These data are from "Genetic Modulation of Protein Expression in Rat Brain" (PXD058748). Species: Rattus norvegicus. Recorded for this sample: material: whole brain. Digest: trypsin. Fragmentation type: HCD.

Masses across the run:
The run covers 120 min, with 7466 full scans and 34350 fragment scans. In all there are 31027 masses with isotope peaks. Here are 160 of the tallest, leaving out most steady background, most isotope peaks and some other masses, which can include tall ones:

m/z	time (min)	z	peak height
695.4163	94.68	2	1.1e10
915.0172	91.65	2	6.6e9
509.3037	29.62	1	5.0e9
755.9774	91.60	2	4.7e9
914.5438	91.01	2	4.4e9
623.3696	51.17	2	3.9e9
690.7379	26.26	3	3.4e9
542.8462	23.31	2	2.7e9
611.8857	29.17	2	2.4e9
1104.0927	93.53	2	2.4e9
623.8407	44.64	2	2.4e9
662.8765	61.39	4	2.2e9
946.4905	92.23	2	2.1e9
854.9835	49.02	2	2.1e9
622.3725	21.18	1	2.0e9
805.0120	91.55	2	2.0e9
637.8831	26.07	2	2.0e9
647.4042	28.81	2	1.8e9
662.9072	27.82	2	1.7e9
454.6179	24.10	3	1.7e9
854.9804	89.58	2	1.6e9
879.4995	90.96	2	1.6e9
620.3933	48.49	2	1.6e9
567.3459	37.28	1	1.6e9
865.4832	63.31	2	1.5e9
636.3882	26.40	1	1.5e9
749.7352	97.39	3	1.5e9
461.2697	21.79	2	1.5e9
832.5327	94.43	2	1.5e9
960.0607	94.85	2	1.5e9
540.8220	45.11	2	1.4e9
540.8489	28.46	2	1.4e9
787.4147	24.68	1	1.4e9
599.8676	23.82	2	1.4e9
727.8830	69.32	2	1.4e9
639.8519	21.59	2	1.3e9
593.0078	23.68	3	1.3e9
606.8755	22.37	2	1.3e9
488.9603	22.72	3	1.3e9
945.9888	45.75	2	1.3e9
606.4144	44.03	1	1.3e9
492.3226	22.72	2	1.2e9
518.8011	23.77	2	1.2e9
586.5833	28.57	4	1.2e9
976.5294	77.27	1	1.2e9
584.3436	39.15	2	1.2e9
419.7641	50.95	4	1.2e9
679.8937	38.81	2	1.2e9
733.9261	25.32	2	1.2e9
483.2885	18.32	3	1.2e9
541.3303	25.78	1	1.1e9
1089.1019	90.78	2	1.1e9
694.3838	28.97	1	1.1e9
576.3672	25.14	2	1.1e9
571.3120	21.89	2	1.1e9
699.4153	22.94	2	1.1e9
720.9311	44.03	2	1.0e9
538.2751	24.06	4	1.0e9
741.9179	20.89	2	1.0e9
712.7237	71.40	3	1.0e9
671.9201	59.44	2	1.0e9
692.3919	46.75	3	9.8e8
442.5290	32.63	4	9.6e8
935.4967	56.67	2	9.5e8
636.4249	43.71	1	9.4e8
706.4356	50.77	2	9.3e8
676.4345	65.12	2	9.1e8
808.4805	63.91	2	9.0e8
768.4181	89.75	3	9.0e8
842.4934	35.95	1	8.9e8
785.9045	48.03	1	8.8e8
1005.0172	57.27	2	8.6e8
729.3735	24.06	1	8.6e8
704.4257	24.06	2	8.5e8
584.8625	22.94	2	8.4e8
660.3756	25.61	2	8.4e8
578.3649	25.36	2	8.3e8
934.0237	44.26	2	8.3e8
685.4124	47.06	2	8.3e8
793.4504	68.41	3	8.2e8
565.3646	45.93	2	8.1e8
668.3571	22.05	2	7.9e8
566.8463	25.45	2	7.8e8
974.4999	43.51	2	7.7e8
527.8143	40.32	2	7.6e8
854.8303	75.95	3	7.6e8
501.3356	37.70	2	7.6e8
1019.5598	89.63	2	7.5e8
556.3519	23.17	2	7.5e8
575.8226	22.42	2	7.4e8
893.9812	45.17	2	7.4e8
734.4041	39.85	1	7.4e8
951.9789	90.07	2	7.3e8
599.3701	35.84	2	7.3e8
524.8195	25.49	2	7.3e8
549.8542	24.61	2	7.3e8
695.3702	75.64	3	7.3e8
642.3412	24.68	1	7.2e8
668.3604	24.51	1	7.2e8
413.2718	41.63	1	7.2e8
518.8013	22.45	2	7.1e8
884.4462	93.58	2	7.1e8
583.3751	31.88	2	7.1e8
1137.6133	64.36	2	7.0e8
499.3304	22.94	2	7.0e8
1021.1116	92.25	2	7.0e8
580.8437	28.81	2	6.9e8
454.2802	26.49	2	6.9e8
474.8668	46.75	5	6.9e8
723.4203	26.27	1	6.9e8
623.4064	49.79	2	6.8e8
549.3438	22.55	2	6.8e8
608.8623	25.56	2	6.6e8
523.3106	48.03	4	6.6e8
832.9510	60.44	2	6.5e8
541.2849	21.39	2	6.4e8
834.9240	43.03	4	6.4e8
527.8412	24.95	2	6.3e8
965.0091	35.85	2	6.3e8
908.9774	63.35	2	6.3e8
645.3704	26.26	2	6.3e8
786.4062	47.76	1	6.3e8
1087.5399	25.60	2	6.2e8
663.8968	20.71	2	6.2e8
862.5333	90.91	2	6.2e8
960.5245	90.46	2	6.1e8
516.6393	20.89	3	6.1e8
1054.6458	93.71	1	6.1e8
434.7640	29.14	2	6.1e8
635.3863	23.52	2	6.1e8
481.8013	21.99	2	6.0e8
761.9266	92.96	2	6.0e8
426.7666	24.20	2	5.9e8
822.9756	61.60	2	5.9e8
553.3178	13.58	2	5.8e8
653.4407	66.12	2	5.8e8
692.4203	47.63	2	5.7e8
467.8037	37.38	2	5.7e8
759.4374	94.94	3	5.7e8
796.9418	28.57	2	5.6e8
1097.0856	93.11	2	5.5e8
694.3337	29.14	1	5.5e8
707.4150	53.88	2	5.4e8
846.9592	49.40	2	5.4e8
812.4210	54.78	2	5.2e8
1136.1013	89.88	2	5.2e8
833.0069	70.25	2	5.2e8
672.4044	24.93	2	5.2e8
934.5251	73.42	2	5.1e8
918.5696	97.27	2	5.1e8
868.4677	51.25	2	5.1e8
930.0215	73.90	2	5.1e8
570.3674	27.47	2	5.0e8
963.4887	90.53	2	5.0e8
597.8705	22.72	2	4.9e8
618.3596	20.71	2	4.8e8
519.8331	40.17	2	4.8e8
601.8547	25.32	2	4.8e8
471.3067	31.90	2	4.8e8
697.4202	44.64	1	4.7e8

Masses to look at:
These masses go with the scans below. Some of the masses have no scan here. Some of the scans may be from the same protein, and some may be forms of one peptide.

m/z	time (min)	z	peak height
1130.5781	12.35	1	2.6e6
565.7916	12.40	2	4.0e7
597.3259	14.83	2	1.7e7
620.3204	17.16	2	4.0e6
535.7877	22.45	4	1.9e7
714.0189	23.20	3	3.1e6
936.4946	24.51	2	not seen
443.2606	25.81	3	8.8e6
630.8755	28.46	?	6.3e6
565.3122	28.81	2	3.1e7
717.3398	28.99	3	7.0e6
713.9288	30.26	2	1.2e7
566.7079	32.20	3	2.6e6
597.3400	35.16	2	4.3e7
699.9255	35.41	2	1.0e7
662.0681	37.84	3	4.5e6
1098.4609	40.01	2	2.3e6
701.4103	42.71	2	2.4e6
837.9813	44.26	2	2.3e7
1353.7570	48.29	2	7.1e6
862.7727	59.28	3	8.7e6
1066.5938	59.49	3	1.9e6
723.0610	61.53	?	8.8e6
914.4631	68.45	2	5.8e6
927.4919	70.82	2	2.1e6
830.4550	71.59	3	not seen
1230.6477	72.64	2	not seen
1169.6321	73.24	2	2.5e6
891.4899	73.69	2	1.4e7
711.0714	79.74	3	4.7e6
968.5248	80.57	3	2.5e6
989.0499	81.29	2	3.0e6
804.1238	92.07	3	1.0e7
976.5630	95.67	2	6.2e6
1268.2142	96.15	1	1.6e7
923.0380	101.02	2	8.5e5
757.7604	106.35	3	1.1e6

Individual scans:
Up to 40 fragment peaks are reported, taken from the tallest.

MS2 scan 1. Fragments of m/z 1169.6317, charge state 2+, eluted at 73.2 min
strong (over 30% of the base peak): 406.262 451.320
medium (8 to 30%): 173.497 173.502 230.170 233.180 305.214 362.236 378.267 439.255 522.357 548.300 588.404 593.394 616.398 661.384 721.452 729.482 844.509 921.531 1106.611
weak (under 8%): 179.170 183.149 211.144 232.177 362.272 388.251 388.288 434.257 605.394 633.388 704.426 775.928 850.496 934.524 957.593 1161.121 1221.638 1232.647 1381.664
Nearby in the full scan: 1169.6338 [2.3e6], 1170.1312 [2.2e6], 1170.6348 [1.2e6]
Best match: [TMTpro]-TPLIDLC[Carbamidomethyl]DGQAEQAAK[TMTpro]
ID confidence: near certain, 99%
Alternative assignments: none found
From: Family with sequence similarity 120 member A (Fam120a, D4AB03)
Fragment annotation:
mz,ion
451.320,y(1)
522.357,y(2)
593.394,y(3)
721.452,y(4)
850.496,y(5)
921.531,y(6)
1106.611,y(8)
1221.638,y(9)
1381.664,y(10)
406.262,b(1)
616.398,b(3)
729.482,b(4)
844.509,b(5)
957.593,b(6)
1232.647,b(8)
704.426,y(4)-NH3
378.267,a(1)
588.404,a(3)
1161.121,p-NH3^2+
183.149,internal PL-CO
211.144,internal PL
439.255,internal PLID
305.214,cleaved tag

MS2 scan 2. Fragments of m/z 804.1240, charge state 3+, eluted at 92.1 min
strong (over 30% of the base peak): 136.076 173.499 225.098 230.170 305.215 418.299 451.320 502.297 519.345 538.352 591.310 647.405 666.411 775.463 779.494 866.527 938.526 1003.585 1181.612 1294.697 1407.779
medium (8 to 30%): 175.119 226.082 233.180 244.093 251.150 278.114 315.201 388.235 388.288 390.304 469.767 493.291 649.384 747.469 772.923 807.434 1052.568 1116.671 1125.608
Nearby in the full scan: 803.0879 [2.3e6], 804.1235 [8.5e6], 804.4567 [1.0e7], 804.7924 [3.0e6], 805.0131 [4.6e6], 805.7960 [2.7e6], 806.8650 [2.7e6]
Best match: [TMTpro]-LTQQYNELLHSLQSK[TMTpro]
ID confidence: near certain, 99%
Alternative assignments: none found
From: Clusterin (Clu, P05371)
Fragment annotation:
mz,ion
451.320,y(1)
538.352,y(2)
666.411,y(3)
779.494,y(4)
866.527,y(5)
1003.585,y(6)
502.297,y(6)^2+
1116.671,y(7)
418.299,b(1)
519.345,b(2)
647.405,b(3)
775.463,b(4)
938.526,b(5)
1052.568,b(6)
1181.612,b(7)
1294.697,b(8)
1407.779,b(9)
772.923,b(10)^2+
649.384,y(3)-NH3
493.291,y(6)-H2O^2+
807.434,b(11)-H2O^2+
390.304,a(1)
747.469,a(4)
225.098,internal HS
226.082,internal NE-H2O
244.093,internal NE
251.150,internal LH
278.114,internal YN
136.076,immonium Y
305.215,cleaved tag

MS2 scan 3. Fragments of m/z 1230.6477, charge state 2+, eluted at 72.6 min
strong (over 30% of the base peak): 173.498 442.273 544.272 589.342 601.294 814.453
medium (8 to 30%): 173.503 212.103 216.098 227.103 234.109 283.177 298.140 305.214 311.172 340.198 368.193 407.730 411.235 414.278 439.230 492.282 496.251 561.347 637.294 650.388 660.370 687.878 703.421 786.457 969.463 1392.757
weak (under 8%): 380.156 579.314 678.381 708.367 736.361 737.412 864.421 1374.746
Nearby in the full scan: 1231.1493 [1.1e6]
Best match: [TMTpro]-HFPQPPPSLSVPEAAGPGGVQS
ID confidence: very likely, 90%
Alternative assignments: none found
From: Ribonuclease L (2',5'-oligoisoadenylate synthetase-dependent) (Rnasel, A6ICV9)
Fragment annotation:
mz,ion
234.109,y(2)
544.272,y(6)
601.294,y(7)
969.463,y(11)
442.273,b(1)
589.342,b(2)
814.453,b(4)
1392.757,b(10)
216.098,y(2)-H2O
1374.746,b(10)-H2O
737.412,b(11)-H2O^2+
414.278,a(1)
561.347,a(2)
786.457,a(4)
212.103,internal GPG
227.103,internal PE
298.140,internal PEA
311.172,internal PGGV
439.230,internal PGGVQ
492.282,internal PPPSL
579.314,internal PPPSLS
305.214,cleaved tag

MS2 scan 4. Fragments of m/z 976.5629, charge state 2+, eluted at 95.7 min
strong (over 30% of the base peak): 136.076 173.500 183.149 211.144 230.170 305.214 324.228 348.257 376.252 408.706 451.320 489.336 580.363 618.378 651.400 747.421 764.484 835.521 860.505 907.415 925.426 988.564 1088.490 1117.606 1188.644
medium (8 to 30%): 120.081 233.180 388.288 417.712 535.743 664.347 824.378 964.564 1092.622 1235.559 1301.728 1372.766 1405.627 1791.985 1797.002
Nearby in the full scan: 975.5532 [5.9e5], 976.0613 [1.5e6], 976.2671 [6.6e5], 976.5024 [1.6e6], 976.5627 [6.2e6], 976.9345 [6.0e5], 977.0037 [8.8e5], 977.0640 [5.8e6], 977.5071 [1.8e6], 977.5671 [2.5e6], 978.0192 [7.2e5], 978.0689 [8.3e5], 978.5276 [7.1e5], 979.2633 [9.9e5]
Best match: [TMTpro]-ALEELQEALAEK[TMTpro]
ID confidence: near certain, 99%
Alternative assignments: none found
From: Hook microtubule-tethering protein 1 (Hook1, A0ABK0LH30)
Fragment annotation:
mz,ion
451.320,y(1)
580.363,y(2)
651.400,y(3)
764.484,y(4)
835.521,y(5)
964.564,y(6)
1092.622,y(7)
376.252,b(1)
489.336,b(2)
618.378,b(3)
747.421,b(4)
860.505,b(5)
988.564,b(6)
1117.606,b(7)
1188.644,b(8)
1301.728,b(9)
1372.766,b(10)
348.257,a(1)
305.214,cleaved tag

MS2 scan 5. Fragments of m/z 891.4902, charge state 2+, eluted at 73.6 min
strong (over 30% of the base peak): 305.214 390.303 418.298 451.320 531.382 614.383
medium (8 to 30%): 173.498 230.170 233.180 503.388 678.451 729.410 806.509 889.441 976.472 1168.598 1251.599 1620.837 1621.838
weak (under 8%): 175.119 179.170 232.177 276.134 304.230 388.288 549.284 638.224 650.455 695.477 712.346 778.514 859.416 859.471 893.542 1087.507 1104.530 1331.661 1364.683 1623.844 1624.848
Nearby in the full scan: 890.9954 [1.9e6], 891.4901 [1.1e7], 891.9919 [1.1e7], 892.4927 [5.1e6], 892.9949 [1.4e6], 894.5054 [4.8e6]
Best match: [TMTpro]-LIFQSC[Carbamidomethyl]DYK[TMTpro]
ID confidence: near certain, 99%
Alternative assignments: none found
From: Ankyrin repeat and sterile alpha motif domain-containing protein 1B (Anks1b, P0C6S7)
Fragment annotation:
mz,ion
451.320,y(1)
614.383,y(2)
729.410,y(3)
889.441,y(4)
976.472,y(5)
1104.530,y(6)
1251.599,y(7)
1364.683,y(8)
418.298,b(1)
531.382,b(2)
678.451,b(3)
806.509,b(4)
893.542,b(5)
1168.598,b(7)
1331.661,b(8)
1087.507,y(6)-NH3
390.303,a(1)
503.388,a(2)
650.455,a(3)
778.514,a(4)
276.134,internal FQ
305.214,cleaved tag

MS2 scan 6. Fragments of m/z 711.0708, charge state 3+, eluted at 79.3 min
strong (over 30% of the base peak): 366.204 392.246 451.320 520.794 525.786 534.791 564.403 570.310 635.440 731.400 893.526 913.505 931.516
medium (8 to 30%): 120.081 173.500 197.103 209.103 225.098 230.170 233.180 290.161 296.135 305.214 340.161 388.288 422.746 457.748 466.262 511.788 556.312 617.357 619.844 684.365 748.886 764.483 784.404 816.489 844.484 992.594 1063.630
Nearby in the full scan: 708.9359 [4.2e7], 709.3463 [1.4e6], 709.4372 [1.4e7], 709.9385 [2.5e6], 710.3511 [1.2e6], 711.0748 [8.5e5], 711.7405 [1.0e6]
Best match: [TMTpro]-SPQNLSHAVEEALK[TMTpro]
ID confidence: near certain, 99%
Alternative assignments: none found
From: Symplekin scaffold protein (Sympk, A0A0G2K1E5)
Fragment annotation:
mz,ion
451.320,y(1)
564.403,y(2)
635.440,y(3)
764.483,y(4)
893.526,y(5)
992.594,y(6)
1063.630,y(7)
392.246,b(1)
617.357,b(3)
731.400,b(4)
844.484,b(5)
931.516,b(6)
534.791,b(7)^2+
570.310,b(8)^2+
619.844,b(9)^2+
684.365,b(10)^2+
748.886,b(11)^2+
784.404,b(12)^2+
913.505,b(6)-H2O
525.786,b(7)-H2O^2+
816.489,a(5)
197.103,internal SH-CO
209.103,internal HA
225.098,internal SH
296.135,internal SHA
340.161,internal PQN
305.214,cleaved tag

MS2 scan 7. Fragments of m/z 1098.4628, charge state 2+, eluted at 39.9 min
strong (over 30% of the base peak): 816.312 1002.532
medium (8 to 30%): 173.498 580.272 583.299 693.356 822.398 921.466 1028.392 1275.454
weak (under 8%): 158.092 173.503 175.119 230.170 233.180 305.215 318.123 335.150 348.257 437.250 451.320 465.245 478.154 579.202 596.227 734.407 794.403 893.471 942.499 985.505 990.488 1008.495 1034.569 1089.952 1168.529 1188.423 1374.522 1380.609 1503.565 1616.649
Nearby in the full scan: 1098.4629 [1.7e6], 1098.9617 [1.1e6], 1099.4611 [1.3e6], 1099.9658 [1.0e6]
Best match: [TMTpro]-C[Carbamidomethyl]DLEVSC[Carbamidomethyl]PDGYTC[Carbamidomethyl]C[Carbamidomethyl]R
ID confidence: near certain, 99%
Alternative assignments: none found
From: Progranulin (Grn, P23785)
Fragment annotation:
mz,ion
175.119,y(1)
335.150,y(2)
596.227,y(4)
816.312,y(6)
1028.392,y(8)
1188.423,y(9)
1275.454,y(10)
1374.522,y(11)
1503.565,y(12)
1616.649,y(13)
465.245,b(1)
580.272,b(2)
693.356,b(3)
822.398,b(4)
921.466,b(5)
1008.495,b(6)
1168.529,b(7)
1380.609,b(9)
158.092,y(1)-NH3
318.123,y(2)-NH3
478.154,y(3)-NH3
579.202,y(4)-NH3
990.488,b(6)-H2O
437.250,a(1)
794.403,a(4)
893.471,a(5)
1089.952,p-NH3^2+
305.215,cleaved tag

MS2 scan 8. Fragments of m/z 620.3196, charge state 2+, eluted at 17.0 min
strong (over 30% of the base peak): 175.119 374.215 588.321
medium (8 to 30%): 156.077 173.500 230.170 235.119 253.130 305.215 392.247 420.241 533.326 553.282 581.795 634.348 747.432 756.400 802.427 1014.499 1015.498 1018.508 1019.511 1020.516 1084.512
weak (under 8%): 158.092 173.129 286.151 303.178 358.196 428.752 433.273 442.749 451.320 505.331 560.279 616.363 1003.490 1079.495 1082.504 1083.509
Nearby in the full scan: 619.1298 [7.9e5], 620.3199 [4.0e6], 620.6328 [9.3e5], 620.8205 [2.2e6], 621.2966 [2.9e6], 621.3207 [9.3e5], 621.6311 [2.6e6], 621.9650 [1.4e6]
Best match: [TMTpro]-DLM[Oxidation]ADAQR
ID confidence: near certain, 99%
Alternative assignments: none found
From: Arylsulfatase A (Arsa, F7FF93)
Fragment annotation:
mz,ion
175.119,y(1)
303.178,y(2)
374.215,y(3)
560.279,y(5)
420.241,b(1)
533.326,b(2)
158.092,y(1)-NH3
286.151,y(2)-NH3
756.400,y(7)-CH4SO
616.363,b(3)-CH4SO
802.427,b(5)-CH4SO
392.247,a(1)
505.331,a(2)
588.321,p-CH4SO^2+
305.215,cleaved tag

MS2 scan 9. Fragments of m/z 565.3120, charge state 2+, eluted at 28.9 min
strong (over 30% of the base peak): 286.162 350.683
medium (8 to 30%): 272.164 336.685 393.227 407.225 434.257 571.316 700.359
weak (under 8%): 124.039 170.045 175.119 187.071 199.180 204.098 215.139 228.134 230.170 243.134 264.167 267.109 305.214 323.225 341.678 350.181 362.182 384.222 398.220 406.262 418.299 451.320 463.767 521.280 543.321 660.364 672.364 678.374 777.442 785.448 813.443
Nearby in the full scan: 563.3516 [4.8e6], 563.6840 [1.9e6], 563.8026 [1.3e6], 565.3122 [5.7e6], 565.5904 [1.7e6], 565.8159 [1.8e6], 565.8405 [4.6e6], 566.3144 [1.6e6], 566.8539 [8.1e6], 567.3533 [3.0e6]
Best match: [TMTpro]-EHELLNA
ID confidence: toss-up, 60%
Alternative assignments: none found
From: Islet cell autoantigen 1 (Ica1, Q63054), if the peptide is right
Fragment annotation:
mz,ion
204.098,y(2)
434.257,b(1)
571.316,b(2)
700.359,b(3)
813.443,b(4)
407.225,b(4)^2+
463.767,b(5)^2+
187.071,y(2)-NH3
398.220,b(4)-H2O^2+
406.262,a(1)
543.321,a(2)
672.364,a(3)
785.448,a(4)
305.214,cleaved tag

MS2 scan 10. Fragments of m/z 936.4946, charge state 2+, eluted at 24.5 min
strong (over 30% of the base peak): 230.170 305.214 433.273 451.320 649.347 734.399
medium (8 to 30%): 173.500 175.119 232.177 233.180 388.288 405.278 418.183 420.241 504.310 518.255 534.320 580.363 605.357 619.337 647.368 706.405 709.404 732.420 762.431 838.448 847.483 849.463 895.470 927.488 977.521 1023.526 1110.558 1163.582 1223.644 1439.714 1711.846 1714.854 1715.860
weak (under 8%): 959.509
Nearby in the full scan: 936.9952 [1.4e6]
Best match: [TMTpro]-QTDISQGEEEK[TMTpro]
ID confidence: near certain, 99%
Alternative assignments: none found
From: DnaJ (Hsp40) homolog, subfamily C, member 28 (Dnajc28, A0A8I6ACY5)
Fragment annotation:
mz,ion
451.320,y(1)
580.363,y(2)
709.404,y(3)
838.448,y(4)
895.470,y(5)
1023.526,y(6)
1110.558,y(7)
1223.644,y(8)
1439.714,y(10)
433.273,b(1)
534.320,b(2)
649.347,b(3)
762.431,b(4)
849.463,b(5)
977.521,b(6)
1163.582,b(8)
959.509,b(6)-H2O
405.278,a(1)
927.488,p-H2O^2+
305.214,cleaved tag

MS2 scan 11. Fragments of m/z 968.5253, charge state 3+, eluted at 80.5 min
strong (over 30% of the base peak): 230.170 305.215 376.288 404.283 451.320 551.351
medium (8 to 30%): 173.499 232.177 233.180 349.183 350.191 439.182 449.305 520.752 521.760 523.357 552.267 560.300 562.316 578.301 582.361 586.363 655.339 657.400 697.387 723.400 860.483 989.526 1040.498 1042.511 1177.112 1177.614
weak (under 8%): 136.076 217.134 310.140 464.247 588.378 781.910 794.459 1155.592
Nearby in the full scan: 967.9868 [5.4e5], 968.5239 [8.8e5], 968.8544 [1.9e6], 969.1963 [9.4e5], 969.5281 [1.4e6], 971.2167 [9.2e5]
Best match: [TMTpro]-VFPPDEIEQVSNK[TMTpro]DDMK[TMTpro]
ID confidence: very likely, 95%
Alternative assignments: none found
From: Mitochondrial carrier homolog 1 (Mtch1, B0BN30)
Fragment annotation:
mz,ion
451.320,y(1)
582.361,y(2)
697.387,y(3)
723.400,y(7)^2+
1177.112,y(15)^2+
404.283,b(1)
551.351,b(2)
860.483,b(5)
989.526,b(6)
376.288,a(1)
523.357,a(2)
310.140,internal PPD
439.182,internal PPDE
552.267,internal PPDEI
305.215,cleaved tag
1177.614,y(15)^2+ iso1

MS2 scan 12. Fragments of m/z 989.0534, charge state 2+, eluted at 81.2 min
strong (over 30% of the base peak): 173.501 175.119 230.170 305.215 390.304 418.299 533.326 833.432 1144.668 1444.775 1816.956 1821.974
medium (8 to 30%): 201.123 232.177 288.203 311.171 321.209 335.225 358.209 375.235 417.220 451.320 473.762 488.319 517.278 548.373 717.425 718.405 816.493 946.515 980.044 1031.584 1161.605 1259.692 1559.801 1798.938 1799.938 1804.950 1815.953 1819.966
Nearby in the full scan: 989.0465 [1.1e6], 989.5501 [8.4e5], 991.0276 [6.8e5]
Best match: [TMTpro]-IDGQDISQVTQISLR
ID confidence: near certain, 99%
Alternative assignments: none found
From: ATP-binding cassette sub-family B member 6 (Abcb6, O70595)
Fragment annotation:
mz,ion
175.119,y(1)
288.203,y(2)
375.235,y(3)
488.319,y(4)
717.425,y(6)
816.493,y(7)
1031.584,y(9)
1144.668,y(10)
1259.692,y(11)
1444.775,y(13)
1559.801,y(14)
418.299,b(1)
533.326,b(2)
718.405,b(4)
833.432,b(5)
946.515,b(6)
1161.605,b(8)
358.209,y(3)-NH3
390.304,a(1)
980.044,p-H2O^2+
201.123,internal IS
305.215,cleaved tag

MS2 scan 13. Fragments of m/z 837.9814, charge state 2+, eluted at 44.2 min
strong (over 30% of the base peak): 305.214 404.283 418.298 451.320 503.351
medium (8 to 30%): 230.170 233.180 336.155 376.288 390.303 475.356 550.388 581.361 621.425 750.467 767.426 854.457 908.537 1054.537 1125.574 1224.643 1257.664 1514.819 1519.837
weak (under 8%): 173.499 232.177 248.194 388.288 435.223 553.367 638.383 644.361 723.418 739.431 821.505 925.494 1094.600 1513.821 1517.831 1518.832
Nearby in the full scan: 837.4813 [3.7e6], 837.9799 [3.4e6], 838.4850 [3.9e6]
Best match: [TMTpro]-IYGESAEAVK[TMTpro]
ID confidence: near certain, 99%
Alternative assignments: none found
From: RNA-binding protein FXR1 (Fxr1, A0ABK0M4P6)
Fragment annotation:
mz,ion
451.320,y(1)
550.388,y(2)
621.425,y(3)
750.467,y(4)
821.505,y(5)
908.537,y(6)
1094.600,y(8)
1257.664,y(9)
418.298,b(1)
581.361,b(2)
638.383,b(3)
767.426,b(4)
854.457,b(5)
925.494,b(6)
1054.537,b(7)
1125.574,b(8)
1224.643,b(9)
390.303,a(1)
553.367,a(2)
739.431,a(4)
305.214,cleaved tag

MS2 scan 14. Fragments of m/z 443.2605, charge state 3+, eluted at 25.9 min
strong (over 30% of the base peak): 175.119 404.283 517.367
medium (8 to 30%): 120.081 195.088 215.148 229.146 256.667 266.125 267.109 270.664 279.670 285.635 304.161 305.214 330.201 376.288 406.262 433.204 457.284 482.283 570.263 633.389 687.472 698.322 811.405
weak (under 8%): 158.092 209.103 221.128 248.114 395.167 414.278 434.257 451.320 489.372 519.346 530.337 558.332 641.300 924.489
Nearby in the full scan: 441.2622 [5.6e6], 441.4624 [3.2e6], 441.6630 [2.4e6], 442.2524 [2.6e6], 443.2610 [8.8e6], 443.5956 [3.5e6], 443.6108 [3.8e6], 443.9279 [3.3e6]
Best match: [TMTpro]-VILGAHEER
ID confidence: near certain, 99%
Alternative assignments: none found
From: Plasminogen (Plg, A0ABK0LPF3)
Fragment annotation:
mz,ion
175.119,y(1)
304.161,y(2)
433.204,y(3)
570.263,y(4)
285.635,y(4)^2+
641.300,y(5)
698.322,y(6)
811.405,y(7)
924.489,y(8)
404.283,b(1)
517.367,b(2)
687.472,b(4)
158.092,y(1)-NH3
376.288,a(1)
489.372,a(2)
209.103,internal AH
266.125,internal GAH
267.109,internal HE
395.167,internal GAHE
305.214,cleaved tag

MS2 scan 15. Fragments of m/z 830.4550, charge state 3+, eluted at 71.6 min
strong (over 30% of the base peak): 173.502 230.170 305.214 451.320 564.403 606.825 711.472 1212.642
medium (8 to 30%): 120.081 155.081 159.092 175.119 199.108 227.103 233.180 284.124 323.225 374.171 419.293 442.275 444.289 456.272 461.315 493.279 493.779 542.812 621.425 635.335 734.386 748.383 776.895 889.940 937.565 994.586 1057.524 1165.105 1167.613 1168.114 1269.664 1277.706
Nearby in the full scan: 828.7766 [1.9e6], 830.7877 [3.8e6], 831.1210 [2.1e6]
Best match: [TMTpro]-RPGPAQWDGPEGPEFLK[TMTpro]
ID confidence: near certain, 99%
Alternative assignments: none found
From: FLYWCH-type zinc finger-containing protein 1 (Flywch1, F7FDF2)
Fragment annotation:
mz,ion
451.320,y(1)
564.403,y(2)
711.472,y(3)
937.565,y(5)
994.586,y(6)
1277.706,y(9)
461.315,b(1)
456.272,b(6)^2+
1212.642,b(8)
606.825,b(8)^2+
1269.664,b(9)
635.335,b(9)^2+
748.383,b(11)^2+
776.895,b(12)^2+
889.940,b(14)^2+
155.081,internal PG
199.108,internal PE-CO
227.103,internal PE
284.124,internal GPE
374.171,internal PEF
120.081,immonium F
159.092,immonium W
305.214,cleaved tag

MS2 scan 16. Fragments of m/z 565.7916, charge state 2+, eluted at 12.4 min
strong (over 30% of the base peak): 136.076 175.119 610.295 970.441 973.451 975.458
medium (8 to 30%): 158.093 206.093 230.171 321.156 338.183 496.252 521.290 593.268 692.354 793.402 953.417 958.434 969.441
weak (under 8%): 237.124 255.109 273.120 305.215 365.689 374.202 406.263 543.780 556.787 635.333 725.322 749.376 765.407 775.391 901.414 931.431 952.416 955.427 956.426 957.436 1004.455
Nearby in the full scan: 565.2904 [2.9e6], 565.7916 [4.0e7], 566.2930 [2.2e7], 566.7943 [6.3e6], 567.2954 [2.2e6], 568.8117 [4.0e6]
Best match: [TMTpro]-TDNGTYR
ID confidence: near certain, 99%
Alternative assignments: none found
From: Cell adhesion molecule 1 (Cadm1, Q6AYP5) (or a close relative)
Fragment annotation:
mz,ion
175.119,y(1)
338.183,y(2)
496.252,y(4)
610.295,y(5)
725.322,y(6)
406.263,b(1)
521.290,b(2)
635.333,b(3)
692.354,b(4)
793.402,b(5)
158.093,y(1)-NH3
321.156,y(2)-NH3
593.268,y(5)-NH3
775.391,b(5)-H2O
765.407,a(5)
556.787,p-H2O^2+
255.109,internal NGT-H2O
273.120,internal NGT
136.076,immonium Y
305.215,cleaved tag

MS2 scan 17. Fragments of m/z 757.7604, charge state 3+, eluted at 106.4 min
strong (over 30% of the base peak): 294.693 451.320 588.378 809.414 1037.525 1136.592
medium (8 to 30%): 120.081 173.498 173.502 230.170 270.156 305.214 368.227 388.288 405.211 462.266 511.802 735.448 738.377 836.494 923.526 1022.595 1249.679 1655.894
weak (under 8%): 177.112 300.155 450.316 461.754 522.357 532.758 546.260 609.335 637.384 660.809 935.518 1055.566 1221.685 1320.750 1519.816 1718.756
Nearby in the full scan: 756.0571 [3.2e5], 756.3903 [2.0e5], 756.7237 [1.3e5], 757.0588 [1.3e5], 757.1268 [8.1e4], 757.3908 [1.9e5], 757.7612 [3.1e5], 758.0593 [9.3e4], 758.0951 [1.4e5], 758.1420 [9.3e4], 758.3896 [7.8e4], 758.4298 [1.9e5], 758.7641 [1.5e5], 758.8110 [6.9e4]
Best match: [Acetyl]-ARPLEEALDVIVSTFHK[TMTpro]
ID confidence: near certain, 99%
Alternative assignments: none found
From: Protein S100-A4 (S100a4, P05942)
Fragment annotation:
mz,ion
451.320,y(1)
588.378,y(2)
294.693,y(2)^2+
735.448,y(3)
368.227,y(3)^2+
836.494,y(4)
923.526,y(5)
462.266,y(5)^2+
1022.595,y(6)
511.802,y(6)^2+
270.156,b(2)
609.335,b(5)
738.377,b(6)
809.414,b(7)
405.211,b(7)^2+
461.754,b(8)^2+
1037.525,b(9)
1136.592,b(10)
1249.679,b(11)
1221.685,a(11)
300.155,internal ALD
120.081,immonium F
305.214,cleaved tag

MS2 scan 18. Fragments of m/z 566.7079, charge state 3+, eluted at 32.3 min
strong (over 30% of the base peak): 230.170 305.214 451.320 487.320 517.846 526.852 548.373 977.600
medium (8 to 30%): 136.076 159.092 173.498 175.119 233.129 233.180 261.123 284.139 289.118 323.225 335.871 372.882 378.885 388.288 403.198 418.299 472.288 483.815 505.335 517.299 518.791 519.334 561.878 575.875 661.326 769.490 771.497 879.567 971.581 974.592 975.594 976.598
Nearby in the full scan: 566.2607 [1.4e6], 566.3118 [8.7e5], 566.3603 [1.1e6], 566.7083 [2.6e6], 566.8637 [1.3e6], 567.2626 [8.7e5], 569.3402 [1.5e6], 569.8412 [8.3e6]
Best match: [TMTpro]-K[TMTpro]TQALPK[TMTpro]
ID confidence: very likely, 95%
Alternative assignments: none found
From: Adenosine kinase (Adk, Q64640)
Fragment annotation:
mz,ion
451.320,y(1)
548.373,y(2)
483.815,b(3)^2+
519.334,b(4)^2+
575.875,b(5)^2+
305.214,cleaved tag

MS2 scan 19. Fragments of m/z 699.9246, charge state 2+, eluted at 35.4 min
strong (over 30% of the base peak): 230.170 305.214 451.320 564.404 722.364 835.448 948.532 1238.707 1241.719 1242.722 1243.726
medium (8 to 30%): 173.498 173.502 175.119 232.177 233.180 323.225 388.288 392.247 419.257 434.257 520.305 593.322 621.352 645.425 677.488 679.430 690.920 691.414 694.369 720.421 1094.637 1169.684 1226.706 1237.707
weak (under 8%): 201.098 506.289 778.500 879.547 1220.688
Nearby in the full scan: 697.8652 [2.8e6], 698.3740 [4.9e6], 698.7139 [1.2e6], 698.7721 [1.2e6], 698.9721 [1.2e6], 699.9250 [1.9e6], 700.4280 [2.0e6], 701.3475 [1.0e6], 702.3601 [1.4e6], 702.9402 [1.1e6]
Best match: [TMTpro]-SNSEILK[TMTpro]
ID confidence: near certain, 99%
Alternative assignments: none found
From: NFX1-type zinc finger-containing protein 1 (Znfx1, Q7TP99)
Fragment annotation:
mz,ion
451.320,y(1)
564.404,y(2)
677.488,y(3)
392.247,b(1)
506.289,b(2)
593.322,b(3)
722.364,b(4)
835.448,b(5)
948.532,b(6)
694.369,a(4)
690.920,p-H2O^2+
691.414,p-NH3^2+
305.214,cleaved tag

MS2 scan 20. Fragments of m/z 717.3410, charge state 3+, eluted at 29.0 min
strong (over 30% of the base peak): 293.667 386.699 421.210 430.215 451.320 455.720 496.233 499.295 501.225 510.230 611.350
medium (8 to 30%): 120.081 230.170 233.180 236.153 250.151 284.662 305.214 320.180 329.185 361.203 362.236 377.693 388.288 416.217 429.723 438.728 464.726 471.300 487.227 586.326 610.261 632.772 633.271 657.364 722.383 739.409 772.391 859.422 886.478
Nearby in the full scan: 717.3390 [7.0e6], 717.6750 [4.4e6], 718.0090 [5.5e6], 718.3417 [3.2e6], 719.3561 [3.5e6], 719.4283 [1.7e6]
Best match: [TMTpro]-GHSADSC[Carbamidomethyl]MNFQC[Carbamidomethyl]K[TMTpro]
ID confidence: near certain, 99%
Alternative assignments: none found
From: SPARC-like protein 1 (Sparcl1, P24054)
Fragment annotation:
mz,ion
451.320,y(1)
611.350,y(2)
739.409,y(3)
886.478,y(4)
362.236,b(1)
499.295,b(2)
250.151,b(2)^2+
586.326,b(3)
293.667,b(3)^2+
657.364,b(4)
329.185,b(4)^2+
772.391,b(5)
386.699,b(5)^2+
859.422,b(6)
430.215,b(6)^2+
510.230,b(7)^2+
632.772,b(9)^2+
722.383,y(3)-NH3
284.662,b(3)-H2O^2+
320.180,b(4)-H2O^2+
377.693,b(5)-H2O^2+
421.210,b(6)-H2O^2+
501.225,b(7)-H2O^2+
471.300,a(2)
120.081,immonium F
305.214,cleaved tag
633.271,b(9)^2+ iso1

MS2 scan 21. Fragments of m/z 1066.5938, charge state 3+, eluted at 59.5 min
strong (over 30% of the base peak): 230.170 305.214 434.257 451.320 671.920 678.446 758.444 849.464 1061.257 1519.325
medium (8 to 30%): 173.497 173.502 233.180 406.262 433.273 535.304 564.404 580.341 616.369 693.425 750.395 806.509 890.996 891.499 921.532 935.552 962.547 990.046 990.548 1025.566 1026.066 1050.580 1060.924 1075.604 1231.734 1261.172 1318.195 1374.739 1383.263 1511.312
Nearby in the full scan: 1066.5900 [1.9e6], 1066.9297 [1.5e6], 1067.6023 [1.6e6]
Best match: [TMTpro]-ETSQVILRPGPSPNPTAVQNENLK[TMTpro]
ID confidence: near certain, 99%
Alternative assignments: none found
From: Kinase D-interacting substrate of 220 kDa (Kidins220, Q9EQG6)
Fragment annotation:
mz,ion
451.320,y(1)
564.404,y(2)
678.446,y(3)
921.532,y(5)
434.257,b(1)
535.304,b(2)
750.395,b(4)
849.464,b(5)
962.547,b(6)
1231.734,b(8)
616.369,b(8)^2+
890.996,b(14)^2+
990.046,b(16)^2+
1025.566,b(17)^2+
406.262,a(1)
1060.924,p-NH3^3+
305.214,cleaved tag
891.499,b(14)^2+ iso1
990.548,b(16)^2+ iso1
1026.066,b(17)^2+ iso1
1061.257,p-NH3^3+ iso1

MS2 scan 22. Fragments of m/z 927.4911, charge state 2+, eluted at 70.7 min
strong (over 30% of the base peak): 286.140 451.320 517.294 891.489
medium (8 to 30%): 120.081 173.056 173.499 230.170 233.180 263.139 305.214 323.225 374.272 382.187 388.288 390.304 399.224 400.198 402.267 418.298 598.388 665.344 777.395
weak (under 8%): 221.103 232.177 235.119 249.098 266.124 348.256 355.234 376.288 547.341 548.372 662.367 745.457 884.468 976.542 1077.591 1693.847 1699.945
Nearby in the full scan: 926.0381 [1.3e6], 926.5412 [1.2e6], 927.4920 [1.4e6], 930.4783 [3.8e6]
Best match: [TMTpro]-LEDDTSGSFFK[TMTpro]
ID confidence: near certain, 99%
Alternative assignments: none found
From: Protein transport protein sec16 (Sec16a, A0A8I5ZTA3)
Fragment annotation:
mz,ion
451.320,y(1)
598.388,y(2)
745.457,y(3)
976.542,y(6)
1077.591,y(7)
418.298,b(1)
547.341,b(2)
662.367,b(3)
777.395,b(4)
390.304,a(1)
120.081,immonium F
305.214,cleaved tag

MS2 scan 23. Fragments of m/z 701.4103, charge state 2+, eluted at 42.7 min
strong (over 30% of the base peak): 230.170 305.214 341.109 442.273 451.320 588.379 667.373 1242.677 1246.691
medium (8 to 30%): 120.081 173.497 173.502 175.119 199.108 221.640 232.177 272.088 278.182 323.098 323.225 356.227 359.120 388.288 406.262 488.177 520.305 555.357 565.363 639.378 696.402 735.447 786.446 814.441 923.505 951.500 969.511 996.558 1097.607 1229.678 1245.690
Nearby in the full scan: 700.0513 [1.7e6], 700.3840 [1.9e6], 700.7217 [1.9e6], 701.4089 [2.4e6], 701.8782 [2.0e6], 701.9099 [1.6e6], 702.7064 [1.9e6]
Best match: no peptide assigned

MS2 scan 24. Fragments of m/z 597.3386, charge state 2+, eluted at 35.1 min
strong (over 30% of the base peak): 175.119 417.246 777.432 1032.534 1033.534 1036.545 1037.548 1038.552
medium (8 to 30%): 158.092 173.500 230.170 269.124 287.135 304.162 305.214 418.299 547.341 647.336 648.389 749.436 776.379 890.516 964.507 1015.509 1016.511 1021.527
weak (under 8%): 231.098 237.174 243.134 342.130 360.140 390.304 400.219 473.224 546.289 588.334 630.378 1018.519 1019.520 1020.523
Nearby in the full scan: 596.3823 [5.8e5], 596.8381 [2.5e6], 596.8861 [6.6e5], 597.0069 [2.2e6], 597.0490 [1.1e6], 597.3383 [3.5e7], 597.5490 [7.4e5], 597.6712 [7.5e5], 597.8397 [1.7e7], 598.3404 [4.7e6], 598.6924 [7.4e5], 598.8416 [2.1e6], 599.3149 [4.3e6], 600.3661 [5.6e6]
Best match: [TMTpro]-LETEIER
ID confidence: near certain, 99%
Alternative assignments: none found
From: Tetratricopeptide repeat protein 7B (Ttc7b, A0A8I6A7F1)
Fragment annotation:
mz,ion
175.119,y(1)
304.162,y(2)
417.246,y(3)
546.289,y(4)
647.336,y(5)
776.379,y(6)
418.299,b(1)
547.341,b(2)
648.389,b(3)
777.432,b(4)
890.516,b(5)
158.092,y(1)-NH3
287.135,y(2)-NH3
400.219,y(3)-NH3
630.378,b(3)-H2O
390.304,a(1)
749.436,a(4)
588.334,p-H2O^2+
231.098,internal ET
243.134,internal EI
342.130,internal ETE-H2O
360.140,internal ETE
473.224,internal ETEI
305.214,cleaved tag

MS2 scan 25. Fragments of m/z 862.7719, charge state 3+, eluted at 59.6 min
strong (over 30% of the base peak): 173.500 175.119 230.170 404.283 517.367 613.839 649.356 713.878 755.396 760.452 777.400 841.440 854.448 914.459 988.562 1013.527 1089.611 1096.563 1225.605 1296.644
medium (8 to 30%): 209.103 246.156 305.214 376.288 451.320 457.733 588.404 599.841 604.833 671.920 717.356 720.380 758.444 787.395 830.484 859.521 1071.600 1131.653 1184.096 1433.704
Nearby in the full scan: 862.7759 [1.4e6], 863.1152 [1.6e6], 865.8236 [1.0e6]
Best match: [TMTpro]-VLAGDVETHAEM[Oxidation]VHGAFQAQR
ID confidence: near certain, 99%
Alternative assignments: none found
From: Adenylyl cyclase-associated protein 2 (Cap2, P52481)
Fragment annotation:
mz,ion
175.119,y(1)
720.380,y(6)
777.400,y(7)
914.459,y(8)
457.733,y(8)^2+
1013.527,y(9)
404.283,b(1)
517.367,b(2)
588.404,b(3)
760.452,b(5)
859.521,b(6)
988.562,b(7)
1089.611,b(8)
613.839,b(9)^2+
649.356,b(10)^2+
713.878,b(11)^2+
787.395,b(12)^2+
1096.563,y(10)-CH4SO
1225.605,y(11)-CH4SO
1296.644,y(12)-CH4SO
1433.704,y(13)-CH4SO
1071.600,b(8)-H2O
604.833,b(9)-H2O^2+
376.288,a(1)
841.440,p-CH4SO^3+
209.103,internal HA
305.214,cleaved tag

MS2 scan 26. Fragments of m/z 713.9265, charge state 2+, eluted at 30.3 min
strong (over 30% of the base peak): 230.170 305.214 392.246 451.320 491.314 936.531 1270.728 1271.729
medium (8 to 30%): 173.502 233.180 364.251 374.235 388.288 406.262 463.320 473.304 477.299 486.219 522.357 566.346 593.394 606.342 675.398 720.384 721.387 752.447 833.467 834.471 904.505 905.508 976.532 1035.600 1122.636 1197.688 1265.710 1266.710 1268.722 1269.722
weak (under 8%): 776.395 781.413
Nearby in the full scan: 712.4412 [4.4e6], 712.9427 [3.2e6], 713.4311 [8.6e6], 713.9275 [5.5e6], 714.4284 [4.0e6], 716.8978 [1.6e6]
Best match: [TMTpro]-SVPSSVDK[TMTpro]
ID confidence: near certain, 98%
Alternative assignments: none found
From: Islet cell autoantigen 1 (Ica1, Q63054)
Fragment annotation:
mz,ion
451.320,y(1)
566.346,y(2)
752.447,y(4)
936.531,y(6)
1035.600,y(7)
392.246,b(1)
491.314,b(2)
675.398,b(4)
976.532,b(7)
473.304,b(2)-H2O
364.251,a(1)
463.320,a(2)
486.219,internal PSSVD
305.214,cleaved tag

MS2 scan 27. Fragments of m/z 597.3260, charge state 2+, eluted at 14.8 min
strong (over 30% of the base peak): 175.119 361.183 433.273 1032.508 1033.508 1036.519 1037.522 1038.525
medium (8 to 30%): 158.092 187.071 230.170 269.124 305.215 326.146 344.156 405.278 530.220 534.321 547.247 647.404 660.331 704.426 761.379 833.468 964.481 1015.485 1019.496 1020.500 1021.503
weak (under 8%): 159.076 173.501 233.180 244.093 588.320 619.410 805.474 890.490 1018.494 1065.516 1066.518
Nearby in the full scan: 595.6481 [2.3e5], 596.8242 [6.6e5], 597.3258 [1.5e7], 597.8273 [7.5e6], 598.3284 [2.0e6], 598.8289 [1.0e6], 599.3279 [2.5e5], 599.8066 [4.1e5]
Best match: [TMTpro]-QTLGEGER
ID confidence: near certain, 99%
Alternative assignments: none found
From: SLIT-ROBO Rho GTPase activating protein 3 (Srgap3, A0A8I6GHT9)
Fragment annotation:
mz,ion
175.119,y(1)
361.183,y(3)
547.247,y(5)
660.331,y(6)
761.379,y(7)
433.273,b(1)
534.321,b(2)
647.404,b(3)
704.426,b(4)
833.468,b(5)
890.490,b(6)
158.092,y(1)-NH3
344.156,y(3)-NH3
530.220,y(5)-NH3
405.278,a(1)
619.410,a(3)
805.474,a(5)
588.320,p-H2O^2+
159.076,internal GE-CO
187.071,internal GE
244.093,internal GEG
305.215,cleaved tag

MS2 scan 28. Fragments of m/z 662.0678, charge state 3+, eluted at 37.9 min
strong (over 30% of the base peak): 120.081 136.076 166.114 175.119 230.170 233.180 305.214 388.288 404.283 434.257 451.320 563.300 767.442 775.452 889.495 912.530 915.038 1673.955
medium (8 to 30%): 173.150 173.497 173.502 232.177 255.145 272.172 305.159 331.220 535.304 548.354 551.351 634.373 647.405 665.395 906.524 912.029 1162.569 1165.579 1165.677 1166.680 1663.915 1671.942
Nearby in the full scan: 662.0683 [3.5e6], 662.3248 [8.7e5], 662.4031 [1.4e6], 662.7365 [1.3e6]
Best match: [TMTpro]-EEVINK[TMTpro]PDK[TMTpro]
ID confidence: near certain, 99%
Alternative assignments: none found
From: Telomerase-binding protein EST1A (Smg6, A6HGP2)
Fragment annotation:
mz,ion
451.320,y(1)
548.354,y(4)^2+
434.257,b(1)
563.300,b(2)
775.452,b(4)
889.495,b(5)
767.442,b(8)^2+
535.304,a(2)
634.373,a(3)
305.214,cleaved tag

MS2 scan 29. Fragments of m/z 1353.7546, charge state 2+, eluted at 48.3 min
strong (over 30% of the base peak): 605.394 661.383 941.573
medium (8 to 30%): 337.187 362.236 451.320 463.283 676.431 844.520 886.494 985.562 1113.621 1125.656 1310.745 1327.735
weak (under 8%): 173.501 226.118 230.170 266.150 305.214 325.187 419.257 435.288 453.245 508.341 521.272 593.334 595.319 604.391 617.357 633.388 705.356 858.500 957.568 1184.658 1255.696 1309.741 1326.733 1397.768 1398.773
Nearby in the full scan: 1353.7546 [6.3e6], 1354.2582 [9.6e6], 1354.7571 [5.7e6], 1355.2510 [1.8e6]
Best match: [TMTpro]-GTPTPQVQAAAAPSPSPPAAPGK[TMTpro]
ID confidence: near certain, 99%
Alternative assignments: none found
From: LBH domain containing 2 (Lbhd2, A0ABK0LLT7)
Fragment annotation:
mz,ion
451.320,y(1)
508.341,y(2)
605.394,y(3)
676.431,y(4)
844.520,y(6)
941.573,y(7)
1125.656,y(9)
1309.741,y(11)
362.236,b(1)
463.283,b(2)
661.383,b(4)
886.494,b(6)
985.562,b(7)
1113.621,b(8)
1184.658,b(9)
1255.696,b(10)
1326.733,b(11)
1397.768,b(12)
435.288,a(2)
633.388,a(4)
858.500,a(6)
957.568,a(7)
226.118,internal PQ
266.150,internal PPA
325.187,internal PQV
337.187,internal PPAA
453.245,internal PQVQ
521.272,internal PSPPAA
595.319,internal PQVQAA
305.214,cleaved tag
1310.745,y(11) iso1
1327.735,b(11) iso1
1398.773,b(12) iso1

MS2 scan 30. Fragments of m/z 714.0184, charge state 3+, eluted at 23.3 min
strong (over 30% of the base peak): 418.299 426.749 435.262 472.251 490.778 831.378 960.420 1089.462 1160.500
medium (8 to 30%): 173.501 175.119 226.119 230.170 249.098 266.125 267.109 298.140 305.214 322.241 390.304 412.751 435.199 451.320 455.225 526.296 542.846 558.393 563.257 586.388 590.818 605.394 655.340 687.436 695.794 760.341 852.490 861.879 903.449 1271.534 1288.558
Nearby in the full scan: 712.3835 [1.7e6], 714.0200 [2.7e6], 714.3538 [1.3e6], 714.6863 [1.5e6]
Best match: [TMTpro]-LPAEHQAEEAC[Carbamidomethyl]QPAER
ID confidence: near certain, 99%
Alternative assignments: none found
From: Lipopolysaccharide-responsive and beige-like anchor protein (Lrba, A0A0G2JYR4)
Fragment annotation:
mz,ion
175.119,y(1)
472.251,y(4)
760.341,y(6)
831.378,y(7)
960.420,y(8)
1089.462,y(9)
1160.500,y(10)
1288.558,y(11)
861.879,y(15)^2+
418.299,b(1)
586.388,b(3)
852.490,b(5)
426.749,b(5)^2+
490.778,b(6)^2+
526.296,b(7)^2+
590.818,b(8)^2+
655.340,b(9)^2+
455.225,y(4)-NH3
1271.534,y(11)-NH3
390.304,a(1)
558.393,a(3)
226.119,internal QP
249.098,internal EH-H2O
266.125,internal HQ
267.109,internal EH
298.140,internal PAE
435.199,internal PAEH
563.257,internal PAEHQ
305.214,cleaved tag

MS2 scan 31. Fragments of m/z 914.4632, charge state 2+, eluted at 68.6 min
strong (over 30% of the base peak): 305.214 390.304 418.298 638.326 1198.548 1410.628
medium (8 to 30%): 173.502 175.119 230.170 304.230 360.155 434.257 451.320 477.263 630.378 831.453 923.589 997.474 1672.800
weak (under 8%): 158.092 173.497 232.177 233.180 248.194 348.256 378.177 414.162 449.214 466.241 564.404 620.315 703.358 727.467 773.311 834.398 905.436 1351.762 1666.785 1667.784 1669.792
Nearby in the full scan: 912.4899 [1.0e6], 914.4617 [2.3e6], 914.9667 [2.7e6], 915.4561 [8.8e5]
Best match: [TMTpro]-IPDSNPFDATAGYR
ID confidence: very likely, 90%
Alternative assignments: none found
From: Rab11 family-interacting protein 2 (Rab11fip2, A0A8I6A8W0)
Fragment annotation:
mz,ion
175.119,y(1)
466.241,y(4)
638.326,y(6)
997.474,y(9)
1198.548,y(11)
1410.628,y(13)
418.298,b(1)
630.378,b(3)
831.453,b(5)
158.092,y(1)-NH3
378.177,y(3)-NH3
449.214,y(4)-NH3
620.315,y(6)-H2O
390.304,a(1)
360.155,internal PFD
414.162,internal PDSN
305.214,cleaved tag
Another precursor seems to contribute: [TMTpro]-GDPEMAPVYLK[TMTpro] (2+), giving y(1) 451.320, b(2) 477.263, y(2) 564.404, b(4) 703.358, y(3) 727.467, b(5) 834.398, b(6) 905.436, y(5) 923.589, y(9) 1351.762

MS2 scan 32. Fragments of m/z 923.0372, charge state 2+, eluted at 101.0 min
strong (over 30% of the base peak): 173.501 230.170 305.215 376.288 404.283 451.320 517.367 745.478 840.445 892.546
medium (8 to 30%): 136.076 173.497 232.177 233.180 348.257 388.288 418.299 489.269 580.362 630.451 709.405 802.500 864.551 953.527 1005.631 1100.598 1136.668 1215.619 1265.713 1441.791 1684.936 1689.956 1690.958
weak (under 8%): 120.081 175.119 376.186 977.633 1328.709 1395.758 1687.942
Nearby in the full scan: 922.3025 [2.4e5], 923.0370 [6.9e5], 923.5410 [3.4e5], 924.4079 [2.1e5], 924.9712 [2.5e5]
Best match: [TMTpro]-VLLDFLMEEK[TMTpro]
ID confidence: near certain, 99%
Alternative assignments: none found
From: Gamma-tubulin complex component (Tubgcp2, A6HXD6)
Fragment annotation:
mz,ion
451.320,y(1)
580.362,y(2)
709.405,y(3)
840.445,y(4)
953.527,y(5)
1100.598,y(6)
1215.619,y(7)
1328.709,y(8)
1441.791,y(9)
404.283,b(1)
517.367,b(2)
630.451,b(3)
745.478,b(4)
892.546,b(5)
1005.631,b(6)
1136.668,b(7)
1265.713,b(8)
376.288,a(1)
864.551,a(5)
977.633,a(6)
376.186,internal LDF
489.269,internal LLDF
120.081,immonium F
305.215,cleaved tag

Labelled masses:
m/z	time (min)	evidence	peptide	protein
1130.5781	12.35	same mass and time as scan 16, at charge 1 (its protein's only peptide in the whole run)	[TMTpro]-TDNGTYR	Cadm1 (or a close relative) (rests on one peptide)
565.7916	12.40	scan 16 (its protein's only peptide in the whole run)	[TMTpro]-TDNGTYR	Cadm1 (or a close relative) (rests on one peptide)
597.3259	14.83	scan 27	[TMTpro]-QTLGEGER	Srgap3
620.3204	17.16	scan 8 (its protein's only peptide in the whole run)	[TMTpro]-DLM[Oxidation]ADAQR	Arsa (rests on one peptide)
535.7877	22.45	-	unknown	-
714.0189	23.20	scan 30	[TMTpro]-LPAEHQAEEAC[Carbamidomethyl]QPAER	Lrba
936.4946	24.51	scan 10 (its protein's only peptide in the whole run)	[TMTpro]-QTDISQGEEEK[TMTpro]	Dnajc28 (rests on one peptide)
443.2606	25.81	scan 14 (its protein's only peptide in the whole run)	[TMTpro]-VILGAHEER	Plg (rests on one peptide)
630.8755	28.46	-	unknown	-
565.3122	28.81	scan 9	[TMTpro]-EHELLNA (uncertain)	Ica1, if the peptide is right
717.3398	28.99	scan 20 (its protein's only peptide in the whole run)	[TMTpro]-GHSADSC[Carbamidomethyl]MNFQC[Carbamidomethyl]K[TMTpro]	Sparcl1 (rests on one peptide)
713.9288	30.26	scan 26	[TMTpro]-SVPSSVDK[TMTpro]	Ica1
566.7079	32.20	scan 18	[TMTpro]-K[TMTpro]TQALPK[TMTpro]	Adk
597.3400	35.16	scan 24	[TMTpro]-LETEIER	Ttc7b
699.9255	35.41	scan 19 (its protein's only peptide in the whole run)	[TMTpro]-SNSEILK[TMTpro]	Znfx1 (rests on one peptide)
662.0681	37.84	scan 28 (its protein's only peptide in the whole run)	[TMTpro]-EEVINK[TMTpro]PDK[TMTpro]	Smg6 (rests on one peptide)
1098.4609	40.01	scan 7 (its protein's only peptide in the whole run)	[TMTpro]-C[Carbamidomethyl]DLEVSC[Carbamidomethyl]PDGYTC[Carbamidomethyl]C[Carbamidomethyl]R	Grn (rests on one peptide)
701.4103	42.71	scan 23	unknown	-
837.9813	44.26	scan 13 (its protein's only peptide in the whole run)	[TMTpro]-IYGESAEAVK[TMTpro]	Fxr1 (rests on one peptide)
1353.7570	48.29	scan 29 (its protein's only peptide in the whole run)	[TMTpro]-GTPTPQVQAAAAPSPSPPAAPGK[TMTpro]	Lbhd2 (rests on one peptide)
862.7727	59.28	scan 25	[TMTpro]-VLAGDVETHAEM[Oxidation]VHGAFQAQR	Cap2
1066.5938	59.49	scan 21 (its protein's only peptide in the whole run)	[TMTpro]-ETSQVILRPGPSPNPTAVQNENLK[TMTpro]	Kidins220 (rests on one peptide)
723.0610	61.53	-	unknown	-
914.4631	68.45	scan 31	[TMTpro]-IPDSNPFDATAGYR	Rab11fip2
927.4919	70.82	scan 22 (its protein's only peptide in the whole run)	[TMTpro]-LEDDTSGSFFK[TMTpro]	Sec16a (rests on one peptide)
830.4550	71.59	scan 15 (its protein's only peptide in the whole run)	[TMTpro]-RPGPAQWDGPEGPEFLK[TMTpro]	Flywch1 (rests on one peptide)
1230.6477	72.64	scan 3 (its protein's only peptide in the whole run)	[TMTpro]-HFPQPPPSLSVPEAAGPGGVQS	Rnasel (rests on one peptide)
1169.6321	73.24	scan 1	[TMTpro]-TPLIDLC[Carbamidomethyl]DGQAEQAAK[TMTpro]	Fam120a
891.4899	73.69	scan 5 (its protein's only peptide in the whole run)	[TMTpro]-LIFQSC[Carbamidomethyl]DYK[TMTpro]	Anks1b (rests on one peptide)
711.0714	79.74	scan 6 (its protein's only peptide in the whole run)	[TMTpro]-SPQNLSHAVEEALK[TMTpro]	Sympk (rests on one peptide)
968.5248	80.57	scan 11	[TMTpro]-VFPPDEIEQVSNK[TMTpro]DDMK[TMTpro]	Mtch1
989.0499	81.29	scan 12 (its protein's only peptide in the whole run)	[TMTpro]-IDGQDISQVTQISLR	Abcb6 (rests on one peptide)
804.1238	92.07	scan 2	[TMTpro]-LTQQYNELLHSLQSK[TMTpro]	Clu
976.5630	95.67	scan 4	[TMTpro]-ALEELQEALAEK[TMTpro]	Hook1
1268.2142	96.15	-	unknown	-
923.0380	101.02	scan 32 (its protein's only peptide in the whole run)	[TMTpro]-VLLDFLMEEK[TMTpro]	Tubgcp2 (rests on one peptide)
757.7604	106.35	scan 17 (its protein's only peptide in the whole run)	[Acetyl]-ARPLEEALDVIVSTFHK[TMTpro]	S100a4 (rests on one peptide)